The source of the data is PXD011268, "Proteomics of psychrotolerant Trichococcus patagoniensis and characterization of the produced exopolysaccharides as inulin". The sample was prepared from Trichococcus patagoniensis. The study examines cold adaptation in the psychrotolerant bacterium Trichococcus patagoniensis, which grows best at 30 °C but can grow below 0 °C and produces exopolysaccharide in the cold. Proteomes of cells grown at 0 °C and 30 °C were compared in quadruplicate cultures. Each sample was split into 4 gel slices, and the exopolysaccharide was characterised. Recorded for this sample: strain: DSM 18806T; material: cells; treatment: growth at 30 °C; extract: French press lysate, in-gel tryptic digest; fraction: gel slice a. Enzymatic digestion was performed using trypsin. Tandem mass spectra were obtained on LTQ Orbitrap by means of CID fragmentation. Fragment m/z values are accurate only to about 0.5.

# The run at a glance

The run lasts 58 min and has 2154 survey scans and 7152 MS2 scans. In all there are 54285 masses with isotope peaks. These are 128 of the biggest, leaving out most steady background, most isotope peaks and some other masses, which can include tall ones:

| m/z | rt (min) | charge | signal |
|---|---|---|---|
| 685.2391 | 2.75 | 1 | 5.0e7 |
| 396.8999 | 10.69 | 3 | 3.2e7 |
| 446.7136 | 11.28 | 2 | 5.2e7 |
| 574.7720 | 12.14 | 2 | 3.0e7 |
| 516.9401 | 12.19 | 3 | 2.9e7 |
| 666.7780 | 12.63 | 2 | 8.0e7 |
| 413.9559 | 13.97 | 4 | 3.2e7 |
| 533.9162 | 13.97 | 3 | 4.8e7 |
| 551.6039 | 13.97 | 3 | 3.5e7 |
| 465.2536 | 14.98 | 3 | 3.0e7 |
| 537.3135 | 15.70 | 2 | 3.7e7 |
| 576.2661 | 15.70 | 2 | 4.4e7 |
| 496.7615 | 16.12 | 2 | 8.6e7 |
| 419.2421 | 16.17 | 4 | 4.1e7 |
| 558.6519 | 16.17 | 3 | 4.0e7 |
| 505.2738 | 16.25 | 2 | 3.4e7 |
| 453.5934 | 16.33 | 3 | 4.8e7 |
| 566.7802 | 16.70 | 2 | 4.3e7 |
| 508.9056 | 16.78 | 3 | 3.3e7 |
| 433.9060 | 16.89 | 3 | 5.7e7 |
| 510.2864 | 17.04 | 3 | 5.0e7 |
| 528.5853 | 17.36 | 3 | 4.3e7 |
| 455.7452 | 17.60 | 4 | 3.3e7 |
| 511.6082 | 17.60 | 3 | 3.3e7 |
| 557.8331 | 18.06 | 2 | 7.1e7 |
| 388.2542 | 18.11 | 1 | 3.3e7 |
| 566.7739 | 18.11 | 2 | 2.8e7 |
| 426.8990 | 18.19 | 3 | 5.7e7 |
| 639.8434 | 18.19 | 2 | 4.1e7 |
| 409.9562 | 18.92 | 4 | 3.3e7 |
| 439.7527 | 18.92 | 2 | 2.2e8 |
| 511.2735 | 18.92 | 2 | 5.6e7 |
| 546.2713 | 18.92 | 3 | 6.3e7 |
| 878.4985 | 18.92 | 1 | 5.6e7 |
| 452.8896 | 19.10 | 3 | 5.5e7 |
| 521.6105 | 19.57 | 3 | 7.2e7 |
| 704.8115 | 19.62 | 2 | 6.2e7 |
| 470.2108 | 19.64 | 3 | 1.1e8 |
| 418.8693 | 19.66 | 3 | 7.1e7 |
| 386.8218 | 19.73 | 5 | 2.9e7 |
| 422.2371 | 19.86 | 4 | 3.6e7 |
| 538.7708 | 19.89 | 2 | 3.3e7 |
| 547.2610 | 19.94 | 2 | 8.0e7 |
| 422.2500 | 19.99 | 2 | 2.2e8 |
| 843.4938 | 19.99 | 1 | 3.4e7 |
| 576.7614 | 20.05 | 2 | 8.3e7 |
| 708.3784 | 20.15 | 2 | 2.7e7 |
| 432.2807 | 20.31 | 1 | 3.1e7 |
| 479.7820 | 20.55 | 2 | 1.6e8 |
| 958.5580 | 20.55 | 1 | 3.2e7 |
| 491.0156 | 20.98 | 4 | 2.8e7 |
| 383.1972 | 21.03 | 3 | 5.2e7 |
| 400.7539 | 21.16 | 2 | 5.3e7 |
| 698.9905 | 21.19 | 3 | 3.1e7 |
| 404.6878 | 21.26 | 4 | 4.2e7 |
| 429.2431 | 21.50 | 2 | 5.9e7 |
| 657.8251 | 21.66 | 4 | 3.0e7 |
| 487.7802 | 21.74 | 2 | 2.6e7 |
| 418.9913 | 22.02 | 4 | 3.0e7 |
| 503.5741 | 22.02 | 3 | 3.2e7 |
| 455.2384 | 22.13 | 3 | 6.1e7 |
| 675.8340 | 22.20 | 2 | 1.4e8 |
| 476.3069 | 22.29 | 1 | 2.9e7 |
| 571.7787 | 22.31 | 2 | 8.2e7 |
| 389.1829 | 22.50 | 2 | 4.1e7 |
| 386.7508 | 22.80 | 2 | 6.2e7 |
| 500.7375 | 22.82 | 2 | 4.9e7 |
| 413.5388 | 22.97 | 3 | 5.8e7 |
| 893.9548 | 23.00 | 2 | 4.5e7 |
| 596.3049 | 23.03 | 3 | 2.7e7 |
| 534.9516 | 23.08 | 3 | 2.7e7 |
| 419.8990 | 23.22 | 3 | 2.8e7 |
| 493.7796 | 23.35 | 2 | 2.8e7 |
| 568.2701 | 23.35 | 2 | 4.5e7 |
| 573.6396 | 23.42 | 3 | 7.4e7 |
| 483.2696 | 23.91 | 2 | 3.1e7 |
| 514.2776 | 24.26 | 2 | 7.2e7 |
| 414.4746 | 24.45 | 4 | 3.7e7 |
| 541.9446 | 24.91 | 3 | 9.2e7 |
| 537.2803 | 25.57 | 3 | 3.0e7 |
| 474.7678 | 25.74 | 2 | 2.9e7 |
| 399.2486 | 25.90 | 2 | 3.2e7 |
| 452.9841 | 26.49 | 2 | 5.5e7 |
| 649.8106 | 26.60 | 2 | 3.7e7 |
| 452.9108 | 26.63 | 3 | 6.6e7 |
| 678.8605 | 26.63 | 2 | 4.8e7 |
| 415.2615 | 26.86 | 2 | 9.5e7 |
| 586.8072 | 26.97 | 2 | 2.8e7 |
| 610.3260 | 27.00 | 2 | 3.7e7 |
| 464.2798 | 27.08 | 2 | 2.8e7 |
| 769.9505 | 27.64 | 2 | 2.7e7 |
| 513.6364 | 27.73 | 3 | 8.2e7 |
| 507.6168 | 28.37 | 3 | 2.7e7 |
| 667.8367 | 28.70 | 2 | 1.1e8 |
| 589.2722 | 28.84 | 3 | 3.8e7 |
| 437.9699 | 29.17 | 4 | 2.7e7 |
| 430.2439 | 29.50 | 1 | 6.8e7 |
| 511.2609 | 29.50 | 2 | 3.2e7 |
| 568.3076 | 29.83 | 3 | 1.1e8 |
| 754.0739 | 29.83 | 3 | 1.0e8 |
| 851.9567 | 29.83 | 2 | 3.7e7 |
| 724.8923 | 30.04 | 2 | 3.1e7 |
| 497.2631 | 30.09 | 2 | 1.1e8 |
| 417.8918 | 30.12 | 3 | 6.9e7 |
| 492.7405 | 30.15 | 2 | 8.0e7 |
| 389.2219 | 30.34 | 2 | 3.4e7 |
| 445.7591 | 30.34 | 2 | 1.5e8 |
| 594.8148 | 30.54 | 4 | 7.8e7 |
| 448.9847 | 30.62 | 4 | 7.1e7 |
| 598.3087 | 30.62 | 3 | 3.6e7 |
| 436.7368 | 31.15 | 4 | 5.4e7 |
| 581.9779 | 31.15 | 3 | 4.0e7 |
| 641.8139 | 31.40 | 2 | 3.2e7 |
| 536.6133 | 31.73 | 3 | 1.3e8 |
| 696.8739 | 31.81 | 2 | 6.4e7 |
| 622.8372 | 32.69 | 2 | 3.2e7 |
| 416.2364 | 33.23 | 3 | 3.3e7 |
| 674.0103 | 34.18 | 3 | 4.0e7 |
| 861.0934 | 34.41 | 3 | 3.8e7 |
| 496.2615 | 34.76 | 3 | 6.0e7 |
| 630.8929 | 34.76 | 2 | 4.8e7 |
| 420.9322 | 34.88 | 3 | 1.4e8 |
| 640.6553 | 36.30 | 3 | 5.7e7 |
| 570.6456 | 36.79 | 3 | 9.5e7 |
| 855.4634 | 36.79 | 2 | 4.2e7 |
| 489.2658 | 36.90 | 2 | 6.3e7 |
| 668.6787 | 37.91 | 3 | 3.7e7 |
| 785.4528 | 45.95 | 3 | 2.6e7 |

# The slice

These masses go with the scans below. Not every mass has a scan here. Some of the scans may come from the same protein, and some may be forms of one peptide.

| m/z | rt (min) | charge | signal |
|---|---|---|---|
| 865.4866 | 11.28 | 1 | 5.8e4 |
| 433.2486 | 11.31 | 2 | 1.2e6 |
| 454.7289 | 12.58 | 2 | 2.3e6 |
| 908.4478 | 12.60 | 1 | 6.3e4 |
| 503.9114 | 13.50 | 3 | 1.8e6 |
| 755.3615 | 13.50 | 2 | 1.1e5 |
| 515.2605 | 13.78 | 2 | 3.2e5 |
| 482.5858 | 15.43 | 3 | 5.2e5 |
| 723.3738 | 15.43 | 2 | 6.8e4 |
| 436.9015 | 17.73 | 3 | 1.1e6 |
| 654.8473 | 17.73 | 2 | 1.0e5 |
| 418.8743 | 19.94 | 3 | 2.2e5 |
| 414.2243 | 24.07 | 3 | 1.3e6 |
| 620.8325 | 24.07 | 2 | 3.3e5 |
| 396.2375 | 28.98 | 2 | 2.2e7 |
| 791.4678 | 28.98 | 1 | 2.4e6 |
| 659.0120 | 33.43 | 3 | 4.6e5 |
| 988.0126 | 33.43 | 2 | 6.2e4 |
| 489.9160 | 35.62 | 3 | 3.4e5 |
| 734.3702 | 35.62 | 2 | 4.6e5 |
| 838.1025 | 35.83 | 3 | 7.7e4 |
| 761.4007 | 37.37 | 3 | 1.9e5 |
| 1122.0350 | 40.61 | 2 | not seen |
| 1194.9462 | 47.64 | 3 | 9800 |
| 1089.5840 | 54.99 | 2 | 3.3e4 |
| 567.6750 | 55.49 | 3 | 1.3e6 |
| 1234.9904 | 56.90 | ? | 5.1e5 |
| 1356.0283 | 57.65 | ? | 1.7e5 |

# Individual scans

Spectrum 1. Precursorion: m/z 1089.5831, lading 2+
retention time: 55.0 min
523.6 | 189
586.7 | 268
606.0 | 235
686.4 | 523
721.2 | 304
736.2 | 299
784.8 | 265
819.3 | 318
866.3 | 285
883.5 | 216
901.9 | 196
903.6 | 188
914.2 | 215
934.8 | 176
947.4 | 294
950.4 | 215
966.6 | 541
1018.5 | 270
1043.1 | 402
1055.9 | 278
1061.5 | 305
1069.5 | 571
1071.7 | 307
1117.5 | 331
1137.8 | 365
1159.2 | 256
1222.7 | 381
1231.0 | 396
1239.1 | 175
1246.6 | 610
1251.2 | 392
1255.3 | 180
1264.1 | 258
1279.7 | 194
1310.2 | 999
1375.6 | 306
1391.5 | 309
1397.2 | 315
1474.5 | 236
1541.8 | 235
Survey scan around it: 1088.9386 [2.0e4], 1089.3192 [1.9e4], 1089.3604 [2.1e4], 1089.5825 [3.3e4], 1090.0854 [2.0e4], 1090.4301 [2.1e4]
Top hit: VFEAGVTVEEVAKSISNSLAK
Match confidence: 99%
From: Threonine--tRNA ligase (thrS, A0A2T5IQX5)
Fragment matches:
- 819.3: y8
- 866.3: y17(2+)
- 901.9: y18(2+)
- 914.2: b9-18
- 947.4: y9
- 966.6: y19(2+)
- 1018.5: y10
- 1061.5: b10
- 1117.5: y11
- 1246.6: y12
- 1375.6: y13
- 1541.8: b15-18

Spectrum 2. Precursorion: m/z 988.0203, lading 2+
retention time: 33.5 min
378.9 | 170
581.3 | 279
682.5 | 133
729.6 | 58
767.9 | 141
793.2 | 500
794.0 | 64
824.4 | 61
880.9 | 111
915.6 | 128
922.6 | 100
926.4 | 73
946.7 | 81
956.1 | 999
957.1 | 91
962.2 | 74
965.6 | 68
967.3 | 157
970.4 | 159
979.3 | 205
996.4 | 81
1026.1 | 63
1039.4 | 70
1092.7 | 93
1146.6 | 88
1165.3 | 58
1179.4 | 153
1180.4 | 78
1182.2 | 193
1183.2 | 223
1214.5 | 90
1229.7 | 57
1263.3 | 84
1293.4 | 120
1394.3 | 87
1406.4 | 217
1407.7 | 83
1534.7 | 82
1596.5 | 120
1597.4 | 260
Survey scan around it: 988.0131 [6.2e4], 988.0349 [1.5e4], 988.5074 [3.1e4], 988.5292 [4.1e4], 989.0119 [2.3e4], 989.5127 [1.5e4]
Top hit: TLIIKLNSIGEPDSDGM(+15.99)R
Match confidence: 99%
From: Pyruvate carboxylase (C8U37_10548, A0A2T5IMW3)
Fragment matches:
- 378.9: y3
- 581.3: y5 or y11-18(2+)
- 682.5: b6
- 767.9: y14(2+)
- 793.2: y7
- 824.4: y15(2+)
- 880.9: y16(2+)
- 962.2: y9-17
- 979.3: y9
- 996.4: b9
- 1179.4: y11
- 1180.4: y11 M+1
- 1293.4: y12
- 1406.4: y13
- 1534.7: y14
- 1596.5: b15

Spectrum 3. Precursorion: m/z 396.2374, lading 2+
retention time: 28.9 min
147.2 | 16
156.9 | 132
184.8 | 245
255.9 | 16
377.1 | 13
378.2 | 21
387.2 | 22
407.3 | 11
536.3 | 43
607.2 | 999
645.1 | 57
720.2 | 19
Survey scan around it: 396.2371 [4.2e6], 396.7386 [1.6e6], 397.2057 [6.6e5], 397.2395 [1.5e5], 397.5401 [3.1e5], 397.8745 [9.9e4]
Top hit: ALAEFIK
Match confidence: 98%
From: Threonine--tRNA ligase (thrS, A0A2T5IQX5)
Fragment matches:
- 156.9: a2
- 184.8: b2
- 387.2: p-18(2+)
- 536.3: y4
- 607.2: y5
- 645.1: b6

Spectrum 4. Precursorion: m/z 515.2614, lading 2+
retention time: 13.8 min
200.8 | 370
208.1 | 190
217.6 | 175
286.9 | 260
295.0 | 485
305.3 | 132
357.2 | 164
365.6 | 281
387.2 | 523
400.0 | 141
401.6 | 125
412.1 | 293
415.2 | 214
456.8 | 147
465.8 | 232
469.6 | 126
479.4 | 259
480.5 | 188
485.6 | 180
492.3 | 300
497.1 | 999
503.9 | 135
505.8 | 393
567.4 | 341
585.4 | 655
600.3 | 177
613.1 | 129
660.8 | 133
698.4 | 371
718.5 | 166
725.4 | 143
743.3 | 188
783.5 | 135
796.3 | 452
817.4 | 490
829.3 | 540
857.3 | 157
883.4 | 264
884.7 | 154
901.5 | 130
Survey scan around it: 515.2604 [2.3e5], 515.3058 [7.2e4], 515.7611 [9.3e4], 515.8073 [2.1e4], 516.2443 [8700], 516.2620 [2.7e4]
Top hit: unknown

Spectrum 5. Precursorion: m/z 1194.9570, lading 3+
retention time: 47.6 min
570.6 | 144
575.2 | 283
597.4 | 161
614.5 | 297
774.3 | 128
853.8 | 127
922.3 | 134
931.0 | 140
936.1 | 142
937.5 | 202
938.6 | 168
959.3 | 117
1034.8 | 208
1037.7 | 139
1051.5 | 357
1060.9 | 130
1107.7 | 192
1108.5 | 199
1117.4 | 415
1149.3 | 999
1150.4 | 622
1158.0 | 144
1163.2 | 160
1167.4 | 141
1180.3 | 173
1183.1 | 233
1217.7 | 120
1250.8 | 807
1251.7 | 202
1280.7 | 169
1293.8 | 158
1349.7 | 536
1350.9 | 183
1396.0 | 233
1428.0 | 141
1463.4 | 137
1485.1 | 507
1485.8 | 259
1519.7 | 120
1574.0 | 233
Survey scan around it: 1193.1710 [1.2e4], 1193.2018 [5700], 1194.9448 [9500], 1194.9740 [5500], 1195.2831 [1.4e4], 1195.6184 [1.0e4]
Top hit: FN(+0.98)GELVDFTRPLETNGSLEIVTPDHADGLGVLR
Match confidence: 55%
Next best: FNGELVDFTRPLETN(+0.98)GSLEIVTPDHADGLGVLR (confidence 15%); something unlisted (confidence 30%)
From: Threonine--tRNA ligase (thrS, A0A2T5IQX5), if the peptide is right
Fragment matches under the best match:
- 597.4: y6-17
- 614.5: y6
- 853.8: y24(3+)
- 937.5: y9
- 1107.7: y31(3+)
- 1108.5: b20-18(2+)
- 1117.4: b20(2+)
- 1149.3: y11
- 1150.4: y11 M+1
- 1167.4: b21(2+)
- 1217.7: b22(2+)
- 1250.8: y12
- 1251.7: y12 M+1
- 1349.7: y13
- 1428.0: b26(2+)
- 1485.1: b27(2+)
- 1519.7: b13

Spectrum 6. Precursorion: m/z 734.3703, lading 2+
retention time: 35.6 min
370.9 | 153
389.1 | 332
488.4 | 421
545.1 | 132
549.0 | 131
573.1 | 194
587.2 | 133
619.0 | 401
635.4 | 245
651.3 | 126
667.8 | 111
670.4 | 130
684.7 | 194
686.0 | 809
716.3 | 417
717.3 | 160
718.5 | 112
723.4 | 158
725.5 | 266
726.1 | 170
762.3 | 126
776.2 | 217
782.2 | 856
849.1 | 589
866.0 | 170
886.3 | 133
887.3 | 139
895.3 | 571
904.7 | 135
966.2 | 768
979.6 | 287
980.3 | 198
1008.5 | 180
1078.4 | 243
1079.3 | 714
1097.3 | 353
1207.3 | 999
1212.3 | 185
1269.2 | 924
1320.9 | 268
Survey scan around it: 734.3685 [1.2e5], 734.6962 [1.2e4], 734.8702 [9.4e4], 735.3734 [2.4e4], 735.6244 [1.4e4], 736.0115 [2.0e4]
Top hit: VVGDMALYMVQNK
Match confidence: 99%
From: Pyruvate carboxylase (C8U37_10548, A0A2T5IMW3)
Fragment matches:
- 370.9: b4
- 389.1: y3
- 545.1: a6
- 549.0: y9(2+)
- 573.1: b6
- 619.0: y5
- 635.4: y11(2+)
- 684.7: y12(2+)
- 686.0: b7
- 725.5: p-18(2+)
- 782.2: y6
- 849.1: b8
- 895.3: y7
- 966.2: y8
- 1079.3: b10
- 1097.3: y9
- 1207.3: b11
- 1212.3: y10
- 1269.2: y11

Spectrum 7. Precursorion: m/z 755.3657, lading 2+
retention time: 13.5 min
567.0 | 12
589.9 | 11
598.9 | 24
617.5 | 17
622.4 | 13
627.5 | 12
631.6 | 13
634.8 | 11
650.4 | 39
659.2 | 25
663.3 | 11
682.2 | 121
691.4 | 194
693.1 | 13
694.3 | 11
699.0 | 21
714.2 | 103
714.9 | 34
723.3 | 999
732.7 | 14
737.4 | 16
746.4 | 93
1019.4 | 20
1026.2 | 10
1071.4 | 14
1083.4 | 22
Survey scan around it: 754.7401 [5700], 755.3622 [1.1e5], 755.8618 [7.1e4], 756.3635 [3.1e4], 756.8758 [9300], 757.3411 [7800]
Top hit: IAELGM(+15.99)M(+15.99)HRYEK
Match confidence: 99%
From: Threonine--tRNA ligase (thrS, A0A2T5IQX5)
Fragment matches:
- 598.9: y9(2+)
- 682.2: b11(2+)
- 699.0: y11(2+)
- 746.4: p-18(2+)
- 1083.4: y8

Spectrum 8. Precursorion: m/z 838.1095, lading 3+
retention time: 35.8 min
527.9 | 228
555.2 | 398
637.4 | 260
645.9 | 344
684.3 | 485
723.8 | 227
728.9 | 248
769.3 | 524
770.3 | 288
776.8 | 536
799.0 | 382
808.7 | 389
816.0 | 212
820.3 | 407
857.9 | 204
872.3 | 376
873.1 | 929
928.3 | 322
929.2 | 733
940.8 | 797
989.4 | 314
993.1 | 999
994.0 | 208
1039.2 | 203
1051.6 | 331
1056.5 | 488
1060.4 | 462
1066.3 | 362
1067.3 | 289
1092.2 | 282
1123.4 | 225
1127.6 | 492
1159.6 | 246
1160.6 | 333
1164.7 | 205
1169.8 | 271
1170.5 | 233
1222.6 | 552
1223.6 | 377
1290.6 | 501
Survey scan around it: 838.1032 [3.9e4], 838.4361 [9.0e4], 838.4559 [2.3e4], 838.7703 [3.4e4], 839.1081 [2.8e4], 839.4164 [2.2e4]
Top hit: ALTELKIPTVGVYAQEDEGSVHR
Match confidence: 99%
From: Pyruvate carboxylase (C8U37_10548, A0A2T5IMW3)
Fragment matches:
- 555.2: y5
- 645.9: y11(2+)
- 684.3: y6
- 723.8: y13(2+)
- 728.9: b14(2+)
- 769.3: b7
- 770.3: b7 M+1
- 776.8: y21(3+)
- 799.0: y7
- 857.9: b16(2+)
- 872.3: y16(2+)
- 928.3: y8
- 929.2: y17(2+)
- 993.1: y18(2+)
- 1051.6: b20(2+)
- 1056.5: y9
- 1092.2: b21-18(2+)
- 1123.4: b11
- 1127.6: y10
- 1164.7: y21(2+)
- 1169.8: b22(2+)
- 1222.6: b12
- 1223.6: b12 M+1
- 1290.6: y11

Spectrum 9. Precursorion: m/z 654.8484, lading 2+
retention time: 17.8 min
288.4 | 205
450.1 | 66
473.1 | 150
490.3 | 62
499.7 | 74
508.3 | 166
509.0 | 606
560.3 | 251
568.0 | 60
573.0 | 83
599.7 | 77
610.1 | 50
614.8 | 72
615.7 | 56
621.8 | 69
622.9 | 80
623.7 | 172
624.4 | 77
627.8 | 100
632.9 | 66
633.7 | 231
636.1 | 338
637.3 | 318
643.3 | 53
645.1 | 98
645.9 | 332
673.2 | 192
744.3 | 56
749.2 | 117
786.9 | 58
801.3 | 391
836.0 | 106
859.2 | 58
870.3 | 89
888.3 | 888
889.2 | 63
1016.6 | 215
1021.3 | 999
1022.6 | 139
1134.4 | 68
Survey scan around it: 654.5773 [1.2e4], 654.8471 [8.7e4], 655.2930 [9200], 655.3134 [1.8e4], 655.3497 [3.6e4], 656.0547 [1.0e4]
Top hit: YEKSGALSGLQR
Match confidence: 99%
From: Threonine--tRNA ligase (thrS, A0A2T5IQX5)
Fragment matches:
- 473.1: y4
- 499.7: y10-18(2+)
- 508.3: b4
- 509.0: y10(2+)
- 560.3: y5
- 573.0: y11(2+)
- 636.1: b6
- 645.9: p-18(2+)
- 673.2: y6
- 744.3: y7
- 749.2: b7
- 801.3: y8
- 870.3: y9-18
- 888.3: y9
- 889.2: y9 M+1
- 1016.6: y10
- 1134.4: b11

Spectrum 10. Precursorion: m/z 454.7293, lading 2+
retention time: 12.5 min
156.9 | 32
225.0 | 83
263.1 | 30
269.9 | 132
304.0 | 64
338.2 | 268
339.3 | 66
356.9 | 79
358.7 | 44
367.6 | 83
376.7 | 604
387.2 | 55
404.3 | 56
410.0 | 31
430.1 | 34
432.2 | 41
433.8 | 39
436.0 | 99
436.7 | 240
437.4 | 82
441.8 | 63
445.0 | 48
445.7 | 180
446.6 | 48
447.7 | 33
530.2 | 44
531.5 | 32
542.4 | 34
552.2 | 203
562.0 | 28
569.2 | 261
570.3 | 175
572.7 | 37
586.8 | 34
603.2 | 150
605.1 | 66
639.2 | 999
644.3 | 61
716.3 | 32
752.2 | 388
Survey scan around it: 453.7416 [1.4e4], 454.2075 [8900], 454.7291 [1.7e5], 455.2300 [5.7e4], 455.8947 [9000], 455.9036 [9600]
Top hit: GVISTM(+15.99)ER
Match confidence: 98%
From: Threonine--tRNA ligase (thrS, A0A2T5IQX5)
Fragment matches:
- 269.9: b3
- 304.0: y2
- 376.7: y6(2+)
- 430.1: a5
- 445.7: p-18(2+)
- 552.2: y4
- 605.1: b6
- 639.2: y5
- 752.2: y6

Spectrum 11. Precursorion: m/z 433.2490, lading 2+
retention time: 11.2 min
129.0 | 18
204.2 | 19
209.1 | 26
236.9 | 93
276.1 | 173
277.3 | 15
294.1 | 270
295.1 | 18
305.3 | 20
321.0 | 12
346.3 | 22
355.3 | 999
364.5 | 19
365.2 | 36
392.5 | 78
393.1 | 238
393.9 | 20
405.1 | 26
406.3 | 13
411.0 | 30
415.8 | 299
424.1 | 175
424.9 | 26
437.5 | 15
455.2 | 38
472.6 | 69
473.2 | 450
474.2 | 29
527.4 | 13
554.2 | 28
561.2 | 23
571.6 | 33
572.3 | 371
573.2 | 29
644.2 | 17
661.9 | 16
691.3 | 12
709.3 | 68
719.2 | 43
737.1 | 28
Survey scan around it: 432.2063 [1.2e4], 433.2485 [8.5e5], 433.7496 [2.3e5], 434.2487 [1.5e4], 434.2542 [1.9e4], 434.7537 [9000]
Top hit: GVHVPATGK
Match confidence: 99%
From: Threonine--tRNA ligase (thrS, A0A2T5IQX5)
Fragment matches:
- 236.9: y5(2+) or b5-18(2+)
- 276.1: b3-18
- 294.1: b3
- 355.3: y7(2+)
- 365.2: a4
- 393.1: b4
- 393.9: b4 M+1
- 424.1: p-18(2+)
- 455.2: y5-18
- 473.2: y5
- 474.2: y5 M+1
- 554.2: y6-18
- 561.2: b6
- 572.3: y6
- 573.2: y6 M+1
- 709.3: y7
- 719.2: b8

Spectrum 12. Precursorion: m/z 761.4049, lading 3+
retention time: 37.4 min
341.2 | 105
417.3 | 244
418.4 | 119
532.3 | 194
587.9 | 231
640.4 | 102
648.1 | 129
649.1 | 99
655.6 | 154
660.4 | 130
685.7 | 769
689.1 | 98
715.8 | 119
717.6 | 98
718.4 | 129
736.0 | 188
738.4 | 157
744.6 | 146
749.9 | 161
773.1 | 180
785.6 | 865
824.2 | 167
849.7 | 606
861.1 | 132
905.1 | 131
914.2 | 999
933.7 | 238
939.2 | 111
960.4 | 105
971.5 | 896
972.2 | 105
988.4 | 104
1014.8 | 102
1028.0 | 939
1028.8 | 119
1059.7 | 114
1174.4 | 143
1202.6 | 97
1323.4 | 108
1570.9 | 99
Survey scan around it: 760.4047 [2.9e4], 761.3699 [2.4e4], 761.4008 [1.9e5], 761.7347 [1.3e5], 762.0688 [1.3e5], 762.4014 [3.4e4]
Top hit: NILDEKGPAAVSQWIKDQNR
Match confidence: 99%
From: Pyruvate carboxylase (C8U37_10548, A0A2T5IMW3)
Fragment matches:
- 341.2: b3
- 417.3: y3
- 532.3: y4
- 587.9: y9(2+)
- 648.1: y17(3+)
- 660.4: y5
- 685.7: y18(3+)
- 785.6: y14(2+)
- 849.7: y15(2+)
- 905.1: y16-18(2+)
- 914.2: y16(2+)
- 933.7: b17(2+)
- 971.5: y17(2+)
- 1028.0: y18(2+)

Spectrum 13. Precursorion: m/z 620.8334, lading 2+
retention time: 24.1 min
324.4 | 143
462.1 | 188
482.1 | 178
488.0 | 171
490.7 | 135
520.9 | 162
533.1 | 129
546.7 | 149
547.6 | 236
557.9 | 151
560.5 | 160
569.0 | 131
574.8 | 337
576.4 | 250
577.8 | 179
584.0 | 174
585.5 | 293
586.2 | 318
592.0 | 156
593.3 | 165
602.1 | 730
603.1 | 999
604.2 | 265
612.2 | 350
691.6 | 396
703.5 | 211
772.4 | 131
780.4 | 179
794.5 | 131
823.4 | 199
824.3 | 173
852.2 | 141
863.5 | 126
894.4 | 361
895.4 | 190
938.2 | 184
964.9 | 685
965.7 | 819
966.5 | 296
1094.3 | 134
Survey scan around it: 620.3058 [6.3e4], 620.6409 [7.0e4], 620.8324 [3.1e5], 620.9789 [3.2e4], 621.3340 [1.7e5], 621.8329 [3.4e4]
Top hit: FKADEAYLVGK
Match confidence: 98%
From: Pyruvate carboxylase (C8U37_10548, A0A2T5IMW3)
Fragment matches:
- 462.1: b4
- 894.4: y8
- 895.4: y8 M+1
- 938.2: b8
- 965.7: y9
- 966.5: y9 M+1

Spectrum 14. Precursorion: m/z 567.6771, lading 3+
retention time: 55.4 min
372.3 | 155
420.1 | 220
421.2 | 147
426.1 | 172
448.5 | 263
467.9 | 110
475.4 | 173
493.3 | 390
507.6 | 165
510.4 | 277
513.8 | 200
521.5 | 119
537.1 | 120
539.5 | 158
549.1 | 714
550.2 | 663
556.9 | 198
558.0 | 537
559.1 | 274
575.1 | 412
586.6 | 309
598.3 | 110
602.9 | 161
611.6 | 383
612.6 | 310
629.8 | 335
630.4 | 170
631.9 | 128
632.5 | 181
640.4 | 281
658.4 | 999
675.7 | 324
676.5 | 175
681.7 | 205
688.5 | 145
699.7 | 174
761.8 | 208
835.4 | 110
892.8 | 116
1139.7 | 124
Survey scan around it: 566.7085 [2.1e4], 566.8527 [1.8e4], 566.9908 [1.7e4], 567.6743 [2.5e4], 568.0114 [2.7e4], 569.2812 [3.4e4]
Top hit: unidentified

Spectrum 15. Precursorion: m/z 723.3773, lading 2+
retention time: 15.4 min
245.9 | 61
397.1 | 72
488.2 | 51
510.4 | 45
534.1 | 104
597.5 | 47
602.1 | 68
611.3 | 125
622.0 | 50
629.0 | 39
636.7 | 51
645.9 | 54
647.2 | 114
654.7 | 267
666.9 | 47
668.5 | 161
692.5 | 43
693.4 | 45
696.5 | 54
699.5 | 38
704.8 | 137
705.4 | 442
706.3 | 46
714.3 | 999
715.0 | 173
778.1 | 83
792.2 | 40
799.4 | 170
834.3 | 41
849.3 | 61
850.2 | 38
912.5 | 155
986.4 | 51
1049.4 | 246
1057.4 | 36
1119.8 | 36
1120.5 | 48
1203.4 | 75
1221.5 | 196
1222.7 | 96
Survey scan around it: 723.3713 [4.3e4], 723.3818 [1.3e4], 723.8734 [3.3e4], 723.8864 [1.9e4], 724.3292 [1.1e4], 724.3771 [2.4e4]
Top hit: HSTAHLMAHALTR
Match confidence: 99%
From: Threonine--tRNA ligase (thrS, A0A2T5IQX5)
Fragment matches:
- 397.1: b4
- 534.1: b5
- 597.5: y5
- 611.3: y11(2+)
- 647.2: b6
- 654.7: y12(2+)
- 668.5: y6
- 714.3: p-18(2+)
- 778.1: b7
- 799.4: y7
- 849.3: b8
- 850.2: b8 M+1
- 912.5: y8
- 986.4: b9
- 1049.4: y9
- 1057.4: b10
- 1120.5: y10
- 1203.4: y11-18
- 1221.5: y11
- 1222.7: y11 M+1

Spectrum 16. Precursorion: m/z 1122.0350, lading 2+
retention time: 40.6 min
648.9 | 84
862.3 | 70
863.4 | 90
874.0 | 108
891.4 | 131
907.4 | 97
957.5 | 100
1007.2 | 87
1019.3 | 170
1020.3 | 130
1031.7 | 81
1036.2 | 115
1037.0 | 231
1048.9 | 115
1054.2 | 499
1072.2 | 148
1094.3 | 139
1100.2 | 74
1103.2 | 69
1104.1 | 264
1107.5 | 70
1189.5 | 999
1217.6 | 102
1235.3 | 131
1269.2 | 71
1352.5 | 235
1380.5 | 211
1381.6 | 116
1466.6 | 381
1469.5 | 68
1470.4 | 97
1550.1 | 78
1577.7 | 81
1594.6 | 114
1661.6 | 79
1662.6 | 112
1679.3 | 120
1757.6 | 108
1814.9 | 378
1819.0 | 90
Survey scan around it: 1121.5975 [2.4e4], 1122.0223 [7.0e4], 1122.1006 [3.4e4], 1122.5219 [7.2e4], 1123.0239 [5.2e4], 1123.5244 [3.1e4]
Top hit: GSNAVGYQNYPDNGLEEFIR
Match confidence: 90%
From: Pyruvate carboxylase (C8U37_10548, A0A2T5IMW3)
Fragment matches:
- 863.4: y7
- 891.4: b9
- 957.5: y16(2+)
- 1054.2: b10
- 1189.5: y10
- 1352.5: y11
- 1380.5: b13
- 1381.6: b13 M+1
- 1466.6: y12
- 1577.7: y13-17
- 1594.6: y13
- 1661.6: b16-18
- 1662.6: b16-17
- 1757.6: y14
- 1814.9: y15

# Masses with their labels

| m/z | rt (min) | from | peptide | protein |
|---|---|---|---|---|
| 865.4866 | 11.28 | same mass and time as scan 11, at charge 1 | GVHVPATGK | thrS |
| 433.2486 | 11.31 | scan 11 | GVHVPATGK | thrS |
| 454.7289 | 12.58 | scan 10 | GVISTM(+15.99)ER | thrS |
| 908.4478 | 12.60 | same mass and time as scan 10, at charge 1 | GVISTM(+15.99)ER | thrS |
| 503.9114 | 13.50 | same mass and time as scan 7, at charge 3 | IAELGM(+15.99)M(+15.99)HRYEK | thrS |
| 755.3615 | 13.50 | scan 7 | IAELGM(+15.99)M(+15.99)HRYEK | thrS |
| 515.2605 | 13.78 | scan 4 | unlabelled | - |
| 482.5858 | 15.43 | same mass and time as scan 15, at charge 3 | HSTAHLMAHALTR | thrS |
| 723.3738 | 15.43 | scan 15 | HSTAHLMAHALTR | thrS |
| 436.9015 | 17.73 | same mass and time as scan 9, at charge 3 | YEKSGALSGLQR | thrS |
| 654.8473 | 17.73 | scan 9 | YEKSGALSGLQR | thrS |
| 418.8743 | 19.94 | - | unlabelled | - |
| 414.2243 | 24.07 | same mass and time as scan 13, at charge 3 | FKADEAYLVGK | Pyruvate carboxylase (A0A2T5IMW3) |
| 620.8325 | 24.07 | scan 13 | FKADEAYLVGK | Pyruvate carboxylase (A0A2T5IMW3) |
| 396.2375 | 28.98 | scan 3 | ALAEFIK | thrS |
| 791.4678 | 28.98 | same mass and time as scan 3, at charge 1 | ALAEFIK | thrS |
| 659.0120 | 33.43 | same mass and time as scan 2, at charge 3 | TLIIKLNSIGEPDSDGM(+15.99)R | Pyruvate carboxylase (A0A2T5IMW3) |
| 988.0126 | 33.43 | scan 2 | TLIIKLNSIGEPDSDGM(+15.99)R | Pyruvate carboxylase (A0A2T5IMW3) |
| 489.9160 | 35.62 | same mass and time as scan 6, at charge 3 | VVGDMALYMVQNK | Pyruvate carboxylase (A0A2T5IMW3) |
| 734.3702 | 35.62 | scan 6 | VVGDMALYMVQNK | Pyruvate carboxylase (A0A2T5IMW3) |
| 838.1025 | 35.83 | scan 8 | ALTELKIPTVGVYAQEDEGSVHR | Pyruvate carboxylase (A0A2T5IMW3) |
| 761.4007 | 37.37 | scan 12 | NILDEKGPAAVSQWIKDQNR | Pyruvate carboxylase (A0A2T5IMW3) |
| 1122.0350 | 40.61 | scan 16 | GSNAVGYQNYPDNGLEEFIR | Pyruvate carboxylase (A0A2T5IMW3) |
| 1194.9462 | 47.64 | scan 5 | FN(+0.98)GELVDFTRPLETNGSLEIVTPDHADGLGVLR (uncertain) | thrS, if the peptide is right |
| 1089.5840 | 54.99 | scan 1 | VFEAGVTVEEVAKSISNSLAK | thrS |
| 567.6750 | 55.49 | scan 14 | unlabelled | - |
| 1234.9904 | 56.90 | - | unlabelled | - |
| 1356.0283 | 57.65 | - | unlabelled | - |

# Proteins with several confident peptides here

- Scans 1, 3, 7, 9, 10, 11 and 15: 7 peptides of Threonine--tRNA ligase (thrS, A0A2T5IQX5). These scans cover residues 15-35, 75-87, 183-191, 227-233, 357-377 and 520-527 of its 644 residues. Scan 5 may belong here too.
- Scans 2, 6, 8, 12, 13 and 16: 6 peptides of Pyruvate carboxylase (C8U37_10548, A0A2T5IMW3). These scans cover residues 19-52, 509-528, 611-630, 876-888 and 1020-1037 of its 1143 residues.